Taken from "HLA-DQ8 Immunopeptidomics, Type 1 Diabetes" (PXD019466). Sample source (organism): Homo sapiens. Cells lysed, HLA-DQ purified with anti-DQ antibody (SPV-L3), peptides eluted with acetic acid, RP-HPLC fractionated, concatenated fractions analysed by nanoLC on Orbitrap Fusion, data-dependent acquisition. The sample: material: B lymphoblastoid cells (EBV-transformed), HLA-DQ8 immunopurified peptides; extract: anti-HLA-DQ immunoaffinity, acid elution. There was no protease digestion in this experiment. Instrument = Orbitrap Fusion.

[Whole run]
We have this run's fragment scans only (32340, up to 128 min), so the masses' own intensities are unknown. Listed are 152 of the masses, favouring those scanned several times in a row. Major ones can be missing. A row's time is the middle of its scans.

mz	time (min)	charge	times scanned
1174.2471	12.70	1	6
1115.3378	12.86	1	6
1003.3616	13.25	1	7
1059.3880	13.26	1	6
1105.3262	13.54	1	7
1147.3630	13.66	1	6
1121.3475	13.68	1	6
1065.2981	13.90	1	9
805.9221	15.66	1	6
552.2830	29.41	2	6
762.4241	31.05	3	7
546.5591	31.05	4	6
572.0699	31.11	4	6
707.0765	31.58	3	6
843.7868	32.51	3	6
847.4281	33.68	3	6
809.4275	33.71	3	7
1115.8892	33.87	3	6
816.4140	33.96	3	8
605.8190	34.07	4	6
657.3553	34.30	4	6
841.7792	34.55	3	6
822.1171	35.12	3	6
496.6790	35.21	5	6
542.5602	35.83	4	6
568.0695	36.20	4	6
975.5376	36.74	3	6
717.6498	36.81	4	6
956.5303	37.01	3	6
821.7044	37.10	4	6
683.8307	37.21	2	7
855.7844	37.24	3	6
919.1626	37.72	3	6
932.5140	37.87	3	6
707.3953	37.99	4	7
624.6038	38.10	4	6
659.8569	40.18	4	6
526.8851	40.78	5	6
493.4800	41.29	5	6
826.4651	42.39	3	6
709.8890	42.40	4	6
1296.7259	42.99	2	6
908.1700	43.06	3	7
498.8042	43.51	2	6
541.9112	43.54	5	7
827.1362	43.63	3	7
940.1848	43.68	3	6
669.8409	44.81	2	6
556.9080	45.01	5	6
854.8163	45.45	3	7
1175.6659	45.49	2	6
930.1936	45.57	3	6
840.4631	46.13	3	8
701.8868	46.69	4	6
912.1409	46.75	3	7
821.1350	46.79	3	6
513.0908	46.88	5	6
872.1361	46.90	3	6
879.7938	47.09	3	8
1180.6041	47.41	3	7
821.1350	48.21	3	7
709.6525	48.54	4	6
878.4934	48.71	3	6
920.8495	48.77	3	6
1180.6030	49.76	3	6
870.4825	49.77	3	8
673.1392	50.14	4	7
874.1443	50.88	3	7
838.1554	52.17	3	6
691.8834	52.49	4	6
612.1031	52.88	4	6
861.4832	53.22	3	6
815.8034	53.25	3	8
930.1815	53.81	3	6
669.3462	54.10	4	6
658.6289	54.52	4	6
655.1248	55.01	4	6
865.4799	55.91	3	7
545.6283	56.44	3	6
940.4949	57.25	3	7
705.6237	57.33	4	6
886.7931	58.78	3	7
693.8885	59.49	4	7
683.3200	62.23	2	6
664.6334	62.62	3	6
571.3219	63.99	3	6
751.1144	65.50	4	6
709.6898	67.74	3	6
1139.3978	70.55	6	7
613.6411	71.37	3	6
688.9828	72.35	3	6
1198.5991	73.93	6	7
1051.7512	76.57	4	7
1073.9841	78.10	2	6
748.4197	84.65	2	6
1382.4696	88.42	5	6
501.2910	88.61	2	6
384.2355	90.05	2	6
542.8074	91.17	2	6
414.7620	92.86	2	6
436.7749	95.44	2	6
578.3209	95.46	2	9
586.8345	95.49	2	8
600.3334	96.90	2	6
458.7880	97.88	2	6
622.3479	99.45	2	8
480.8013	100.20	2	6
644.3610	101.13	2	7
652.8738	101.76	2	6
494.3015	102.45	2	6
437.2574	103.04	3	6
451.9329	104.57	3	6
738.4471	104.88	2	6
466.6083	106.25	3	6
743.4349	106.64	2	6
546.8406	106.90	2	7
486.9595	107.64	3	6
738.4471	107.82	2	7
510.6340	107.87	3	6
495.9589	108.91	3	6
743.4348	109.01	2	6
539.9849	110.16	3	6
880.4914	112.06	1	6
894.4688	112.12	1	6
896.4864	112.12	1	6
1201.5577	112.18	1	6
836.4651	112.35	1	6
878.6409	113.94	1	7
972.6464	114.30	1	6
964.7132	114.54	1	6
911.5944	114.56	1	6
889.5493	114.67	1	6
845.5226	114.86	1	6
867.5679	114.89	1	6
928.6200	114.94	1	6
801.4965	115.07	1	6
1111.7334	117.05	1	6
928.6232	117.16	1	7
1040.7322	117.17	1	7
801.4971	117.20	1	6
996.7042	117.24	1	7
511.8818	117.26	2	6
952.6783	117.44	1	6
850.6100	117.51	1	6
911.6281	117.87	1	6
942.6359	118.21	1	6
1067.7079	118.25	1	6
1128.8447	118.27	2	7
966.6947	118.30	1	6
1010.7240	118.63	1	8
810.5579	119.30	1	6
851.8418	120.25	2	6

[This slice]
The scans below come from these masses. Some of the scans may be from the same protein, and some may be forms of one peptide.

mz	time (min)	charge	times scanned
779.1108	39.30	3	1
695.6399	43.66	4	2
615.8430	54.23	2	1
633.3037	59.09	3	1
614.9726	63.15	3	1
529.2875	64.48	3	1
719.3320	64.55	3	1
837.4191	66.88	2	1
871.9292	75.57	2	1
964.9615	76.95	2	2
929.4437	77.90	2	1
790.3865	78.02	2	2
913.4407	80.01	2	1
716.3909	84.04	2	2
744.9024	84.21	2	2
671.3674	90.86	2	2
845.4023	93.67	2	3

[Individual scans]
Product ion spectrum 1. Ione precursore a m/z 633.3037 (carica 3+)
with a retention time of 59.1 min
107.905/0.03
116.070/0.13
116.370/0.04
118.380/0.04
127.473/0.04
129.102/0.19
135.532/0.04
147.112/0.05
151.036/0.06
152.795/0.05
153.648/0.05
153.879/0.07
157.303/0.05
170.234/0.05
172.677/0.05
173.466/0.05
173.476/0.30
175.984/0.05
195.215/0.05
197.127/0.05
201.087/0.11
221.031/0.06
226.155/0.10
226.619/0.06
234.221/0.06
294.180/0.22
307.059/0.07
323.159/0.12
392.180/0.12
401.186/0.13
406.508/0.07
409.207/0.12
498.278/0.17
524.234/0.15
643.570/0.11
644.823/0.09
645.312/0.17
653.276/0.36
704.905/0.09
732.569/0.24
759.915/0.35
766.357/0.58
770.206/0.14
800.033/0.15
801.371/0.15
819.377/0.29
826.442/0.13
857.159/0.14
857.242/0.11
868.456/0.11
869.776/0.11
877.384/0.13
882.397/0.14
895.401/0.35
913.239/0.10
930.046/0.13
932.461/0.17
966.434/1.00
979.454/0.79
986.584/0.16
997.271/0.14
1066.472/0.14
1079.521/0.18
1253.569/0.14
Best hit: GRGQVM[+15.9949]SSLAELEDDFK
Chance of being right: 99%
Explained peaks: y1 at 147.112, y2 at 294.180, y3 at 409.207, y4 at 524.234, y5 at 653.276, y6 at 766.357, y7 at 895.401, y8 at 966.434, y9 at 1079.521, b5 at 498.278, b6 at 645.312, b6++ at 323.159, b8 at 819.377, b9 at 932.461, y1-H2O at 129.102, y3-NH3 at 392.180, y7-H2O at 877.384, b8-H2O at 801.371, b8-H2O++ at 401.186, b9-CH4SO at 868.456, internal-AE at 201.087

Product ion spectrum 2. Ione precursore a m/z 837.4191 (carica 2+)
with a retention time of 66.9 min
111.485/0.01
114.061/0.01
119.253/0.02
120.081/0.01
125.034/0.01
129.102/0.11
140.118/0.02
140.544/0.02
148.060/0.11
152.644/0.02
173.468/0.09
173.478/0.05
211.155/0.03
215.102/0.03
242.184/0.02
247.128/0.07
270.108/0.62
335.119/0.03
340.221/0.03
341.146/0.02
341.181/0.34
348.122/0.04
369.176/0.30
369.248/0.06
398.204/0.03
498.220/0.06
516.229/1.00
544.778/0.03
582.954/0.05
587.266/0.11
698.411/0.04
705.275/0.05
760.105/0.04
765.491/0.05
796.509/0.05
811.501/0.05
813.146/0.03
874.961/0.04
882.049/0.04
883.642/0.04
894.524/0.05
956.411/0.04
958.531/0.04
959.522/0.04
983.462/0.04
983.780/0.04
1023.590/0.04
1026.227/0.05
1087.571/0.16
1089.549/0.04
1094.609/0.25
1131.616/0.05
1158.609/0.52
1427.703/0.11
Best hit: IKLVDELM[+15.9949]EAPGDVE
Chance of being right: 99%
Explained peaks: y1 at 148.060, y2 at 247.128, y5 at 516.229, y6 at 587.266, b2 at 242.184, b6 at 698.411, b7 at 811.501, b8 at 958.531, b9 at 1087.571, b10 at 1158.609, b13 at 1427.703, y5-H2O at 498.220, b8-CH4SO at 894.524, b10-CH4SO at 1094.609, internal-VD at 215.102, internal-PGD at 270.108, internal-APGD at 341.146, internal-M[+15.9949]EA at 348.122, internal-PGDV at 369.176

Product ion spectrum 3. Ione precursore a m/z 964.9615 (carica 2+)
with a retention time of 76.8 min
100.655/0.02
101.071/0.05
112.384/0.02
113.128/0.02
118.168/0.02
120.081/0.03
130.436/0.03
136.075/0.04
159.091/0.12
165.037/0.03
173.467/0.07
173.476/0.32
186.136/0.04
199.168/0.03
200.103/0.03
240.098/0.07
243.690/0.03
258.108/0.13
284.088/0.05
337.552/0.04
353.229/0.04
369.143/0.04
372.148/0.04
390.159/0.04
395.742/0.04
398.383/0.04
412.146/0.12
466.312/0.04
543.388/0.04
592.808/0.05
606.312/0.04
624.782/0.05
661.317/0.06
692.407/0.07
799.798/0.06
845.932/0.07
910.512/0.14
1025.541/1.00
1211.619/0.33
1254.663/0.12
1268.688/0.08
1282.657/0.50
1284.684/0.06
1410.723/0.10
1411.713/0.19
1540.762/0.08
Best hit: VPRLPEFADWAQEQGDA
Chance of being right: 99%
Explained peaks: y4 at 390.159, b3 at 353.229, b4 at 466.312, b6 at 692.407, b8 at 910.512, b9 at 1025.541, b10 at 1211.619, b10++ at 606.312, b11 at 1282.657, b12 at 1410.723, y4-H2O at 372.148, a11 at 1254.663, internal-AQ at 200.103, internal-QE-H2O at 240.098, internal-QE at 258.108, Q immonium at 101.071, F immonium at 120.081, W immonium at 159.091

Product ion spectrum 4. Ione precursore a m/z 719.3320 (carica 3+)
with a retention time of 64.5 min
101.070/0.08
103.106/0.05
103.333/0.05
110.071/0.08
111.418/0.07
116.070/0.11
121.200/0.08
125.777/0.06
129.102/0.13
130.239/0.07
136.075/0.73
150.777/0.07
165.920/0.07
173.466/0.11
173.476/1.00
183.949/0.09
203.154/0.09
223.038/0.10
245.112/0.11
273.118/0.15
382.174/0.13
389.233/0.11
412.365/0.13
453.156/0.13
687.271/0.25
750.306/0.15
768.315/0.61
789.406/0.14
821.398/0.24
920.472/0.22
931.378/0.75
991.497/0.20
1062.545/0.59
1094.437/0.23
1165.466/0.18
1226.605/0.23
Best hit: KEGYLETVAAYYEEQHPE
Chance of being right: 90%
Explained peaks: y2 at 245.112, y3 at 382.174, y6 at 768.315, y7 at 931.378, y8 at 1094.437, y9 at 1165.466, b7 at 821.398, b8 at 920.472, b9 at 991.497, b10 at 1062.545, y6-H2O at 750.306, Q immonium at 101.070, H immonium at 110.071, Y immonium at 136.075

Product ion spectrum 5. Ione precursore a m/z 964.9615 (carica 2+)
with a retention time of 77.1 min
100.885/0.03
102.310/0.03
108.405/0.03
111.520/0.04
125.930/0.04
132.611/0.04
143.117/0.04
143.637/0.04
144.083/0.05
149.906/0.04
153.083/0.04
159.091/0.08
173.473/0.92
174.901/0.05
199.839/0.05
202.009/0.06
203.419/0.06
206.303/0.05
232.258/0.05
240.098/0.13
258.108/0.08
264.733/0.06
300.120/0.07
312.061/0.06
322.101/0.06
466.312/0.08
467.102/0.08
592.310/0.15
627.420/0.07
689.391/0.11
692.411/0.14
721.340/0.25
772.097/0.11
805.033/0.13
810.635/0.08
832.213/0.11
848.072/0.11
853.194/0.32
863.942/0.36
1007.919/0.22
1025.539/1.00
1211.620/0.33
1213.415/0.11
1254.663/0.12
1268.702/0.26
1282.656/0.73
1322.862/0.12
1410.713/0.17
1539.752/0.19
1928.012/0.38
The same precursor as scan 3 and at about the same time. The peaks in common include that scan's b4, b6, b9, b10, b11 and b12.
Best hit: VPRLPEFADWAQEQGDA
Chance of being right: 90%
Explained peaks: b4 at 466.312, b6 at 692.411, b9 at 1025.539, b10 at 1211.620, b11 at 1282.656, b12 at 1410.713, b13 at 1539.752, a11 at 1254.663, W immonium at 159.091

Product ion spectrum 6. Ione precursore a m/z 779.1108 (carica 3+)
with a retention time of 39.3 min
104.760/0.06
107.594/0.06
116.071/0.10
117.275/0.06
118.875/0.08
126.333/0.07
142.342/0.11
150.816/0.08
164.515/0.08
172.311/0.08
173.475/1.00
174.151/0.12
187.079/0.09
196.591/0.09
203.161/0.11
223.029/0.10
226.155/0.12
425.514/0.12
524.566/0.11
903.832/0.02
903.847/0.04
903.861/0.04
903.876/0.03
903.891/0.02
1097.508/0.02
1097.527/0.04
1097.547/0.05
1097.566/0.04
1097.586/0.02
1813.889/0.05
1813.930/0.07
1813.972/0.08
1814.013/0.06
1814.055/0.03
Best hit: unassigned

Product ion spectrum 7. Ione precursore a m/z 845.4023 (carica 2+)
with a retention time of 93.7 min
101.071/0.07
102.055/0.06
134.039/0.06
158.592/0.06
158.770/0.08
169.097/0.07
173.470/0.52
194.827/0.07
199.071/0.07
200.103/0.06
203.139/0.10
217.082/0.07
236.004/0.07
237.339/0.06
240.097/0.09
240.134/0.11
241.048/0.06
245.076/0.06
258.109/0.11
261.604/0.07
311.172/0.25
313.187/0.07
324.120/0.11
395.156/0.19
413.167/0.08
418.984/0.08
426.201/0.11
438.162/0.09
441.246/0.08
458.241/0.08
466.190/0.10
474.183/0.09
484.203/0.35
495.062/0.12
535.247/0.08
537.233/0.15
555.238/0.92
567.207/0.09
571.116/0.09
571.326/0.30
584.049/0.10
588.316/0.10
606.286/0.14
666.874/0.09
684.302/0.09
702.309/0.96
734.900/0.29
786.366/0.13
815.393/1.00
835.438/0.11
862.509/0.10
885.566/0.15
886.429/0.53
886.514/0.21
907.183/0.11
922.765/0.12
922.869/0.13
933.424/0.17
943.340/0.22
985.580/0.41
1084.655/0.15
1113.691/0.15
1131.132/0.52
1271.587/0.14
Best hit: EDPAAAFLAQQESEIA
Chance of being right: 99%
Explained peaks: y2 at 203.139, b2 at 245.076, b4 at 413.167, b5 at 484.203, b6 at 555.238, b7 at 702.309, b8 at 815.393, b9 at 886.429, b12 at 1271.587, y7-H2O at 786.366, b3-H2O at 324.120, b4-H2O at 395.156, b5-H2O at 466.190, b6-H2O at 537.233, b7-H2O at 684.302, a1 at 102.055, a2 at 217.082, internal-PA at 169.097, internal-AQ at 200.103, internal-QE-H2O at 240.097, internal-PAA at 240.134, internal-QE at 258.109, internal-PAAA at 311.172, internal-LAQ at 313.187, internal-LAQQ at 441.246, internal-PAAAF at 458.241, internal-QESE at 474.183, internal-PAAAFL at 571.326, Q immonium at 101.071

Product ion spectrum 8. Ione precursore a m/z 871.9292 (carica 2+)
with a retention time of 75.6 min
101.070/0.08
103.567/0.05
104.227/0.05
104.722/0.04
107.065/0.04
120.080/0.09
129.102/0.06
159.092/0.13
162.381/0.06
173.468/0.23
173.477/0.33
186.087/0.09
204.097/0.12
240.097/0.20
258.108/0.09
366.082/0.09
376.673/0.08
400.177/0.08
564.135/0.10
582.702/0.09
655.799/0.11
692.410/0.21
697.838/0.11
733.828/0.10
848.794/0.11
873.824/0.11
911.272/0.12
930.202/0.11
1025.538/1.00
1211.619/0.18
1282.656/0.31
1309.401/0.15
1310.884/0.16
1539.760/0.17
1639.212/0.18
Relative to scan 3, this peptide measures about 186.06 Da lighter. Recurring here: that scan's b6, b9, b10 and b11. Shifted by that mass: that scan's y4 to 204.097 (y2 here).
Best hit: VPRLPEFADWAQEQG
Chance of being right: 90%
Explained peaks: y2 at 204.097, b6 at 692.410, b9 at 1025.538, b10 at 1211.619, b11 at 1282.656, b13 at 1539.760, y2-H2O at 186.087, internal-QE-H2O at 240.097, internal-QE at 258.108, Q immonium at 101.070, F immonium at 120.080, W immonium at 159.092

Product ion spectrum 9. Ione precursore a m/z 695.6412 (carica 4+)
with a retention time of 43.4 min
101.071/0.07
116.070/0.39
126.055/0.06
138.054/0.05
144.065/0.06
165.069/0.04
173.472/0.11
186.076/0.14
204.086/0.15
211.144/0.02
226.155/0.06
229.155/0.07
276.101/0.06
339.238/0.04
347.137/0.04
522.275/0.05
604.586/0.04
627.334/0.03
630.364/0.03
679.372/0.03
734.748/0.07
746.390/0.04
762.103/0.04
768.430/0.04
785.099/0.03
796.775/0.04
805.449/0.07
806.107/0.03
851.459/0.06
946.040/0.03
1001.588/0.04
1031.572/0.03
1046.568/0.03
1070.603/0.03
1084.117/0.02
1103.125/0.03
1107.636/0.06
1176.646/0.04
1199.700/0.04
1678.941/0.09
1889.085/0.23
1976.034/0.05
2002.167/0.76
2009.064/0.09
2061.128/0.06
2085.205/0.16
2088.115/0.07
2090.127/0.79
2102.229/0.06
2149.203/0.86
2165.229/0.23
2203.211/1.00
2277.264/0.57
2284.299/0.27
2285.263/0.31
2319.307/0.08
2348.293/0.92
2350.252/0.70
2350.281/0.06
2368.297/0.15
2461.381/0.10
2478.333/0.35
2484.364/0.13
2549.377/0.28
Best hit: unidentified

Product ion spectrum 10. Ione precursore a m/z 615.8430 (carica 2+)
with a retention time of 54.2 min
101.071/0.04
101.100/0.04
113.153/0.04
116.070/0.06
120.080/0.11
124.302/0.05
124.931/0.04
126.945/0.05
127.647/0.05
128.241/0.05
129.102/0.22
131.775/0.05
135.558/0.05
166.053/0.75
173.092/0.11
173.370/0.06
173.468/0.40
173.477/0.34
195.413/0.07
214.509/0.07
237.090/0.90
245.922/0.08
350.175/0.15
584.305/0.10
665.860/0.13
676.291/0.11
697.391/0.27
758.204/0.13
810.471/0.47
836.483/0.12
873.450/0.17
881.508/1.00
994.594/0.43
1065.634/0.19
Best hit: KPTEGALIALAM[+15.9949]
Chance of being right: 98%
Explained peaks: y1 at 166.053, y2 at 237.090, y3 at 350.175, b6 at 584.305, b7 at 697.391, b8 at 810.471, b9 at 881.508, b10 at 994.594, b11 at 1065.634, y2-CH4SO at 173.092

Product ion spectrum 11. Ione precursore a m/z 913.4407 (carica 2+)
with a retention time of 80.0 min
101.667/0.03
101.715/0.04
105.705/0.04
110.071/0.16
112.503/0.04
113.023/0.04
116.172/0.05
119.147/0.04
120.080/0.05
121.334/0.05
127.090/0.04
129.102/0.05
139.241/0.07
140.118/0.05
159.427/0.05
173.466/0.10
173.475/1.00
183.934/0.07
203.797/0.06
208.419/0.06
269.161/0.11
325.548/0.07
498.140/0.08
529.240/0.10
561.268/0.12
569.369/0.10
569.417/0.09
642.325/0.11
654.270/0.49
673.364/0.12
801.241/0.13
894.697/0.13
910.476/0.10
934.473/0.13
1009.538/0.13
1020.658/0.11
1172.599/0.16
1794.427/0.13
Best hit: [-17.0265]-QPSTQEYVLHVYEHL
Chance of being right: 90%
Explained peaks: y2 at 269.161, y4 at 561.268, y7 at 910.476, y8 at 1009.538, y9 at 1172.599, b6 at 654.270, y5-H2O at 642.325, internal-HVYE at 529.240, H immonium at 110.071

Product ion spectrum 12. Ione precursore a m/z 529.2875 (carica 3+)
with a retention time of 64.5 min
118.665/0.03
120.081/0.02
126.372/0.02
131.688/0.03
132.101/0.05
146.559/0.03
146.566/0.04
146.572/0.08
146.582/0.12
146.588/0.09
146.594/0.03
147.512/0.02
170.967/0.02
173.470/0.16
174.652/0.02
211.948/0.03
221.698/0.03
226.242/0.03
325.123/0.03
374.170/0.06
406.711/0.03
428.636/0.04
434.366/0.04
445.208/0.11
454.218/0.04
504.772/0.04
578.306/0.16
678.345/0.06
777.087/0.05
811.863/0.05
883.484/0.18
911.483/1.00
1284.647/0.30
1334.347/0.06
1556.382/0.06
Best hit: GFRLHGSGVPFEAVI
Chance of being right: 99%
Explained peaks: y1 at 132.101, b8++ at 406.711, b9 at 911.483, b10++ at 504.772, b11++ at 578.306, b12 at 1284.647, b13++ at 678.345, a9 at 883.484, internal-PFE at 374.170, internal-PFEA at 445.208, F immonium at 120.081

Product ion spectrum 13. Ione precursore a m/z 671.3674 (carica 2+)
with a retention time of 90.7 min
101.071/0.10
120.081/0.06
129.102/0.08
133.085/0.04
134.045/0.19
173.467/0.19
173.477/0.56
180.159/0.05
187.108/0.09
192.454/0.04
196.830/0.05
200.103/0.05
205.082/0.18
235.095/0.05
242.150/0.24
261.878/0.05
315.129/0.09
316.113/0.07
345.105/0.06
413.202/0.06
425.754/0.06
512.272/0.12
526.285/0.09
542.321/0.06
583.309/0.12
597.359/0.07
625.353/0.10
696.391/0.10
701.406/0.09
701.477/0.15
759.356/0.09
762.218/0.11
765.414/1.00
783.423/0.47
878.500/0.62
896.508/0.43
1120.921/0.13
Best hit: LPVSEVASILQAD
Chance of being right: 99%
Explained peaks: y1 at 134.045, y2 at 205.082, b5 at 526.285, b6 at 625.353, b7 at 696.391, b8 at 783.423, b9 at 896.508, y3-H2O at 315.129, y3-NH3 at 316.113, b8-H2O at 765.414, b9-H2O at 878.500, a6 at 597.359, internal-VS at 187.108, internal-QA at 200.103, internal-LQ at 242.150, internal-PVSE at 413.202, internal-PVSEV at 512.272, internal-PVSEVA at 583.309, Q immonium at 101.071

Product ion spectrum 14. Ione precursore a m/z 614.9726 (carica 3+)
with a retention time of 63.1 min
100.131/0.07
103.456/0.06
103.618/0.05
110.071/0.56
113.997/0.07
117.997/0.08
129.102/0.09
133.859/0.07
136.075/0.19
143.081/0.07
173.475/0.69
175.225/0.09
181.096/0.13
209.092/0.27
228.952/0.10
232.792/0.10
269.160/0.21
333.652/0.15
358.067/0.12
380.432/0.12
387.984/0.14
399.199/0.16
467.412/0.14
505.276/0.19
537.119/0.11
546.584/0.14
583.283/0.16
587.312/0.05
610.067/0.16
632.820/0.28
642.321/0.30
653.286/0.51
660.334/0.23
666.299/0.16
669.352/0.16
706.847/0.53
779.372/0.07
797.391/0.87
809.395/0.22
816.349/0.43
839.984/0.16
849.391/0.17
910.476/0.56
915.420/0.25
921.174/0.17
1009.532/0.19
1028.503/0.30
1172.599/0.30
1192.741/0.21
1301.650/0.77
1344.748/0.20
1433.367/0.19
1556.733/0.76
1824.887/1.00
Relative to scan 11, the neutral mass is about 17.03 Da heavier. Shared peaks include scan 11's y2, y7 and y9.
Best hit: QPSTQEYVLHVYEHL
Chance of being right: 99%
Explained peaks: y2 at 269.160, y5 at 660.334, y6 at 797.391, y6++ at 399.199, y7 at 910.476, y8++ at 505.276, y9 at 1172.599, y10 at 1301.650, y13++ at 809.395, y5-H2O at 642.321, y6-H2O at 779.372, y11-NH3++ at 706.847, b2-NH3 at 209.092, b6-H2O at 653.286, b7-H2O at 816.349, b8-H2O at 915.420, b9-H2O at 1028.503, b10-H2O++ at 583.283, b11-H2O++ at 632.820, b13-H2O at 1556.733, H immonium at 110.071, Y immonium at 136.075

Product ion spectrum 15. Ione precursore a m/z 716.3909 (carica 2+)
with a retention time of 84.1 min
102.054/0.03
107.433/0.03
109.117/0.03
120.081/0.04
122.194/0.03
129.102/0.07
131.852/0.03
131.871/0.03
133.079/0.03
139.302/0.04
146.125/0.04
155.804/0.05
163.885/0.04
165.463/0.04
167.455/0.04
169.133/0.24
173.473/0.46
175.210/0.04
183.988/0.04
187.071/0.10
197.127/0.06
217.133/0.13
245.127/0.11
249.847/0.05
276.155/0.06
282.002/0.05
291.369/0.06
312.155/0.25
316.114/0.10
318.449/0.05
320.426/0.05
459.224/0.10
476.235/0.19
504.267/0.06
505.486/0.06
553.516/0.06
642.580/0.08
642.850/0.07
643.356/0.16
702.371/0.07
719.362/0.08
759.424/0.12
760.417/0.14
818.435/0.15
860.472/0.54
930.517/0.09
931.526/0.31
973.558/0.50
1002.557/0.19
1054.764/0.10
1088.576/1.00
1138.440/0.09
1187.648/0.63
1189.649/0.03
Best hit: FPVDLTGLIAEEK
Chance of being right: 99%
Explained peaks: y2 at 276.155, y4 at 476.235, y7 at 759.424, y8 at 860.472, y9 at 973.558, y10 at 1088.576, y11 at 1187.648, y12++ at 642.850, b2 at 245.127, b4 at 459.224, y1-H2O at 129.102, a2 at 217.133, internal-PV-CO at 169.133, internal-PV at 197.127, internal-PVD at 312.155, E immonium at 102.054, F immonium at 120.081

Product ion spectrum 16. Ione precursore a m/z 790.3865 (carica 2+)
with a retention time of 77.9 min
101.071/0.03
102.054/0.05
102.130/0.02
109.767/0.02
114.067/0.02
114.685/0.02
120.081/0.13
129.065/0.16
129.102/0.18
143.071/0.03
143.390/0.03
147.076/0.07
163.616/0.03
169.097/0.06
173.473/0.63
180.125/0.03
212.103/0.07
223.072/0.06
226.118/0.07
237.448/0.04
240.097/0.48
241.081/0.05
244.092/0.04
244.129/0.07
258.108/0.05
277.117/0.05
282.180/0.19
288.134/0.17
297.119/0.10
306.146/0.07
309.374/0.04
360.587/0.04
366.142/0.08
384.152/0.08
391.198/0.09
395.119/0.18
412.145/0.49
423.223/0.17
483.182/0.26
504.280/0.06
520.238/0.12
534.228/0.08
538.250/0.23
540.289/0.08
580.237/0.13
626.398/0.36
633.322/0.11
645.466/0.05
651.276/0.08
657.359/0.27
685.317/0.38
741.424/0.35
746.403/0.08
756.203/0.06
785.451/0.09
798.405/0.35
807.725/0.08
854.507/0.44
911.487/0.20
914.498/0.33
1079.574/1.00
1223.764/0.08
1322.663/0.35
Best hit: EQGDAPAILFDKEF
Chance of being right: 99%
Explained peaks: y3 at 423.223, y4 at 538.250, y5 at 685.317, y6 at 798.405, y7 at 911.487, y9 at 1079.574, y9++ at 540.289, y11++ at 633.322, y12 at 1322.663, b2 at 258.108, y2-H2O at 277.117, y4-H2O at 520.238, b2-H2O at 240.097, b2-NH3 at 241.081, b3-H2O at 297.119, b4-H2O at 412.145, b5-H2O at 483.182, b6-H2O at 580.237, b7-H2O at 651.276, a1 at 102.054, internal-AP at 169.097, internal-GDA at 244.092, internal-DK at 244.129, internal-PAI at 282.180, internal-FDK at 391.198, internal-LFDK at 504.280, internal-PAILFD at 657.359, Q immonium at 101.071, F immonium at 120.081

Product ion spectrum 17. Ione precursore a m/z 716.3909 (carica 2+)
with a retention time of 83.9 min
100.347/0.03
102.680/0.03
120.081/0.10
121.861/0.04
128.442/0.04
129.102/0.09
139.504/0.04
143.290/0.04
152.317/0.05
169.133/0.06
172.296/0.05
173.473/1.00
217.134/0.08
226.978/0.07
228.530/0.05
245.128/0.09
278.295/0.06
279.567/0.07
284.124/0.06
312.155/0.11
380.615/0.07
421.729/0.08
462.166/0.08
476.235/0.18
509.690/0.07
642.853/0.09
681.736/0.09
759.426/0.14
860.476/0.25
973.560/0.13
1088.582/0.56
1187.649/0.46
The same precursor as scan 15 and at about the same time. Shared peaks include scan 15's b2, y4, y7, y8, y9, y10, y11 and y12++.
Best hit: FPVDLTGLIAEEK
Chance of being right: 99%
Explained peaks: y4 at 476.235, y7 at 759.426, y8 at 860.476, y9 at 973.560, y10 at 1088.582, y11 at 1187.649, y12++ at 642.853, b2 at 245.128, y1-H2O at 129.102, y8-H2O++ at 421.729, a2 at 217.134, internal-PVD at 312.155, F immonium at 120.081

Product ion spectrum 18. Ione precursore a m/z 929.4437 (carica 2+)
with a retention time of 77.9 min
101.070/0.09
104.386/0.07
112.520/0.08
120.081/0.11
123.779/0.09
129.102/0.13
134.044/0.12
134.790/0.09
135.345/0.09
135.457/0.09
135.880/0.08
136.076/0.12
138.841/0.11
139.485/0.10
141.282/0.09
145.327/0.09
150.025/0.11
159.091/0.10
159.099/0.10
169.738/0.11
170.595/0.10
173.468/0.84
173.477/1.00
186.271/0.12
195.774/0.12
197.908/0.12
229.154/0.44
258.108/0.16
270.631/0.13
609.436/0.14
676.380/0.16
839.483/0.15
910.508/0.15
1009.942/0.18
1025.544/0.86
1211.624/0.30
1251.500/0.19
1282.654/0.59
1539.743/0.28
Against scan 3, the neutral mass is about 71.04 Da lighter. Recurring here: scan 3's b8, b9, b10 and b11.
Best hit: VPRLPEFADWAQEQGD
Chance of being right: 90%
Explained peaks: y1 at 134.044, b7 at 839.483, b8 at 910.508, b9 at 1025.544, b10 at 1211.624, b11 at 1282.654, b13 at 1539.743, Q immonium at 101.070, F immonium at 120.081, W immonium at 159.091

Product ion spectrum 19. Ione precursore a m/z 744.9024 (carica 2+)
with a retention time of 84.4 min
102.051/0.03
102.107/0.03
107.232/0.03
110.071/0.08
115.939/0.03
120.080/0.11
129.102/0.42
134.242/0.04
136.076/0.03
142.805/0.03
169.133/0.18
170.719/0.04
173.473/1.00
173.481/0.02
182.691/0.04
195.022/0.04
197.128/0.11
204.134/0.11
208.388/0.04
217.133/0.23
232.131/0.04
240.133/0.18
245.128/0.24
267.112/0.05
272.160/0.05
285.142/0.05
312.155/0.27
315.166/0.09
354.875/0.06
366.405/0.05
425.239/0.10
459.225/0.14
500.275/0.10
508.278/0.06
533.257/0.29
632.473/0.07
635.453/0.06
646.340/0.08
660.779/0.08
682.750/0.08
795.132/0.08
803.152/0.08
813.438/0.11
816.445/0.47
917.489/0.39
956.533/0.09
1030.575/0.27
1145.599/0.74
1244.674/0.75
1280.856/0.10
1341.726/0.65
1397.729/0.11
Against scan 15, the neutral mass is about 57.02 Da heavier. Shared peaks include scan 15's b2 and b4. Moved by the same mass: that scan's y4 to 533.257 (y5 here), y7 to 816.445 (y8 here), y8 to 917.489 (y9 here), y9 to 1030.575 (y10 here), y10 to 1145.599 (y11 here).
Best hit: FPVDLTGLIAEEKG
Chance of being right: 99%
Explained peaks: y2 at 204.134, y5 at 533.257, y6 at 646.340, y8 at 816.445, y9 at 917.489, y10 at 1030.575, y11 at 1145.599, y12 at 1244.674, y13 at 1341.726, b2 at 245.128, b4 at 459.225, b9 at 956.533, y3-H2O at 315.166, a2 at 217.133, internal-PV-CO at 169.133, internal-PV at 197.128, internal-LTG at 272.160, internal-PVD at 312.155, internal-PVDL at 425.239, F immonium at 120.080

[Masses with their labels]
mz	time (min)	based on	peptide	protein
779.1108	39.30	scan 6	not assigned	-
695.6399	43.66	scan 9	not assigned	-
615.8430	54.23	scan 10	KPTEGALIALAM[+15.9949]	ATP2C1
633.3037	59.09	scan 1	GRGQVM[+15.9949]SSLAELEDDFK	IL32
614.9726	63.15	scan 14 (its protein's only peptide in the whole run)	QPSTQEYVLHVYEHL	SLAMF7 (rests on one peptide)
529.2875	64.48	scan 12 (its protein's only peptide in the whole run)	GFRLHGSGVPFEAVI	CLSTN3 (rests on one peptide)
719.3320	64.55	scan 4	KEGYLETVAAYYEEQHPE	IL32
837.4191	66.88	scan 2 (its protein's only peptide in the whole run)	IKLVDELM[+15.9949]EAPGDVE	ADGRE5 (rests on one peptide)
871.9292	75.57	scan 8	VPRLPEFADWAQEQG	HLA-DMA
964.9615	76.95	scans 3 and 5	VPRLPEFADWAQEQGDA	HLA-DMA
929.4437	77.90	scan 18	VPRLPEFADWAQEQGD	HLA-DMA
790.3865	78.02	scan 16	EQGDAPAILFDKEF	HLA-DMA
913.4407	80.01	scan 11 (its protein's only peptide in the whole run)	[-17.0265]-QPSTQEYVLHVYEHL	SLAMF7 (rests on one peptide)
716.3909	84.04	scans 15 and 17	FPVDLTGLIAEEK	AARS1
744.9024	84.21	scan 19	FPVDLTGLIAEEKG	AARS1
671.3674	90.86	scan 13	LPVSEVASILQAD	ATP2C1
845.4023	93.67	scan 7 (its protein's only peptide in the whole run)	EDPAAAFLAQQESEIA	CLTA (or a close relative) (rests on one peptide)

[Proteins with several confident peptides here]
- Scans 1 and 4: 2 peptides of Interleukin-32 (IL32, P24001). These scans cover residues 81-114 of its 234 residues.
- Scans 3, 5, 8, 16 and 18: 4 peptides of HLA class II histocompatibility antigen, DM alpha chain (HLA-DMA, P28067). These scans cover residues 79-104 of its 261 residues.
- Scans 10 and 13: 2 peptides of Calcium-transporting ATPase type 2C member 1 (ATP2C1, P98194). These scans cover residues 29-41 and 424-435 of its 919 residues.
- Scans 15, 17 and 19: 2 peptides of Alanine--tRNA ligase, cytoplasmic (AARS1, P49588). These scans cover residues 420-433 of its 968 residues.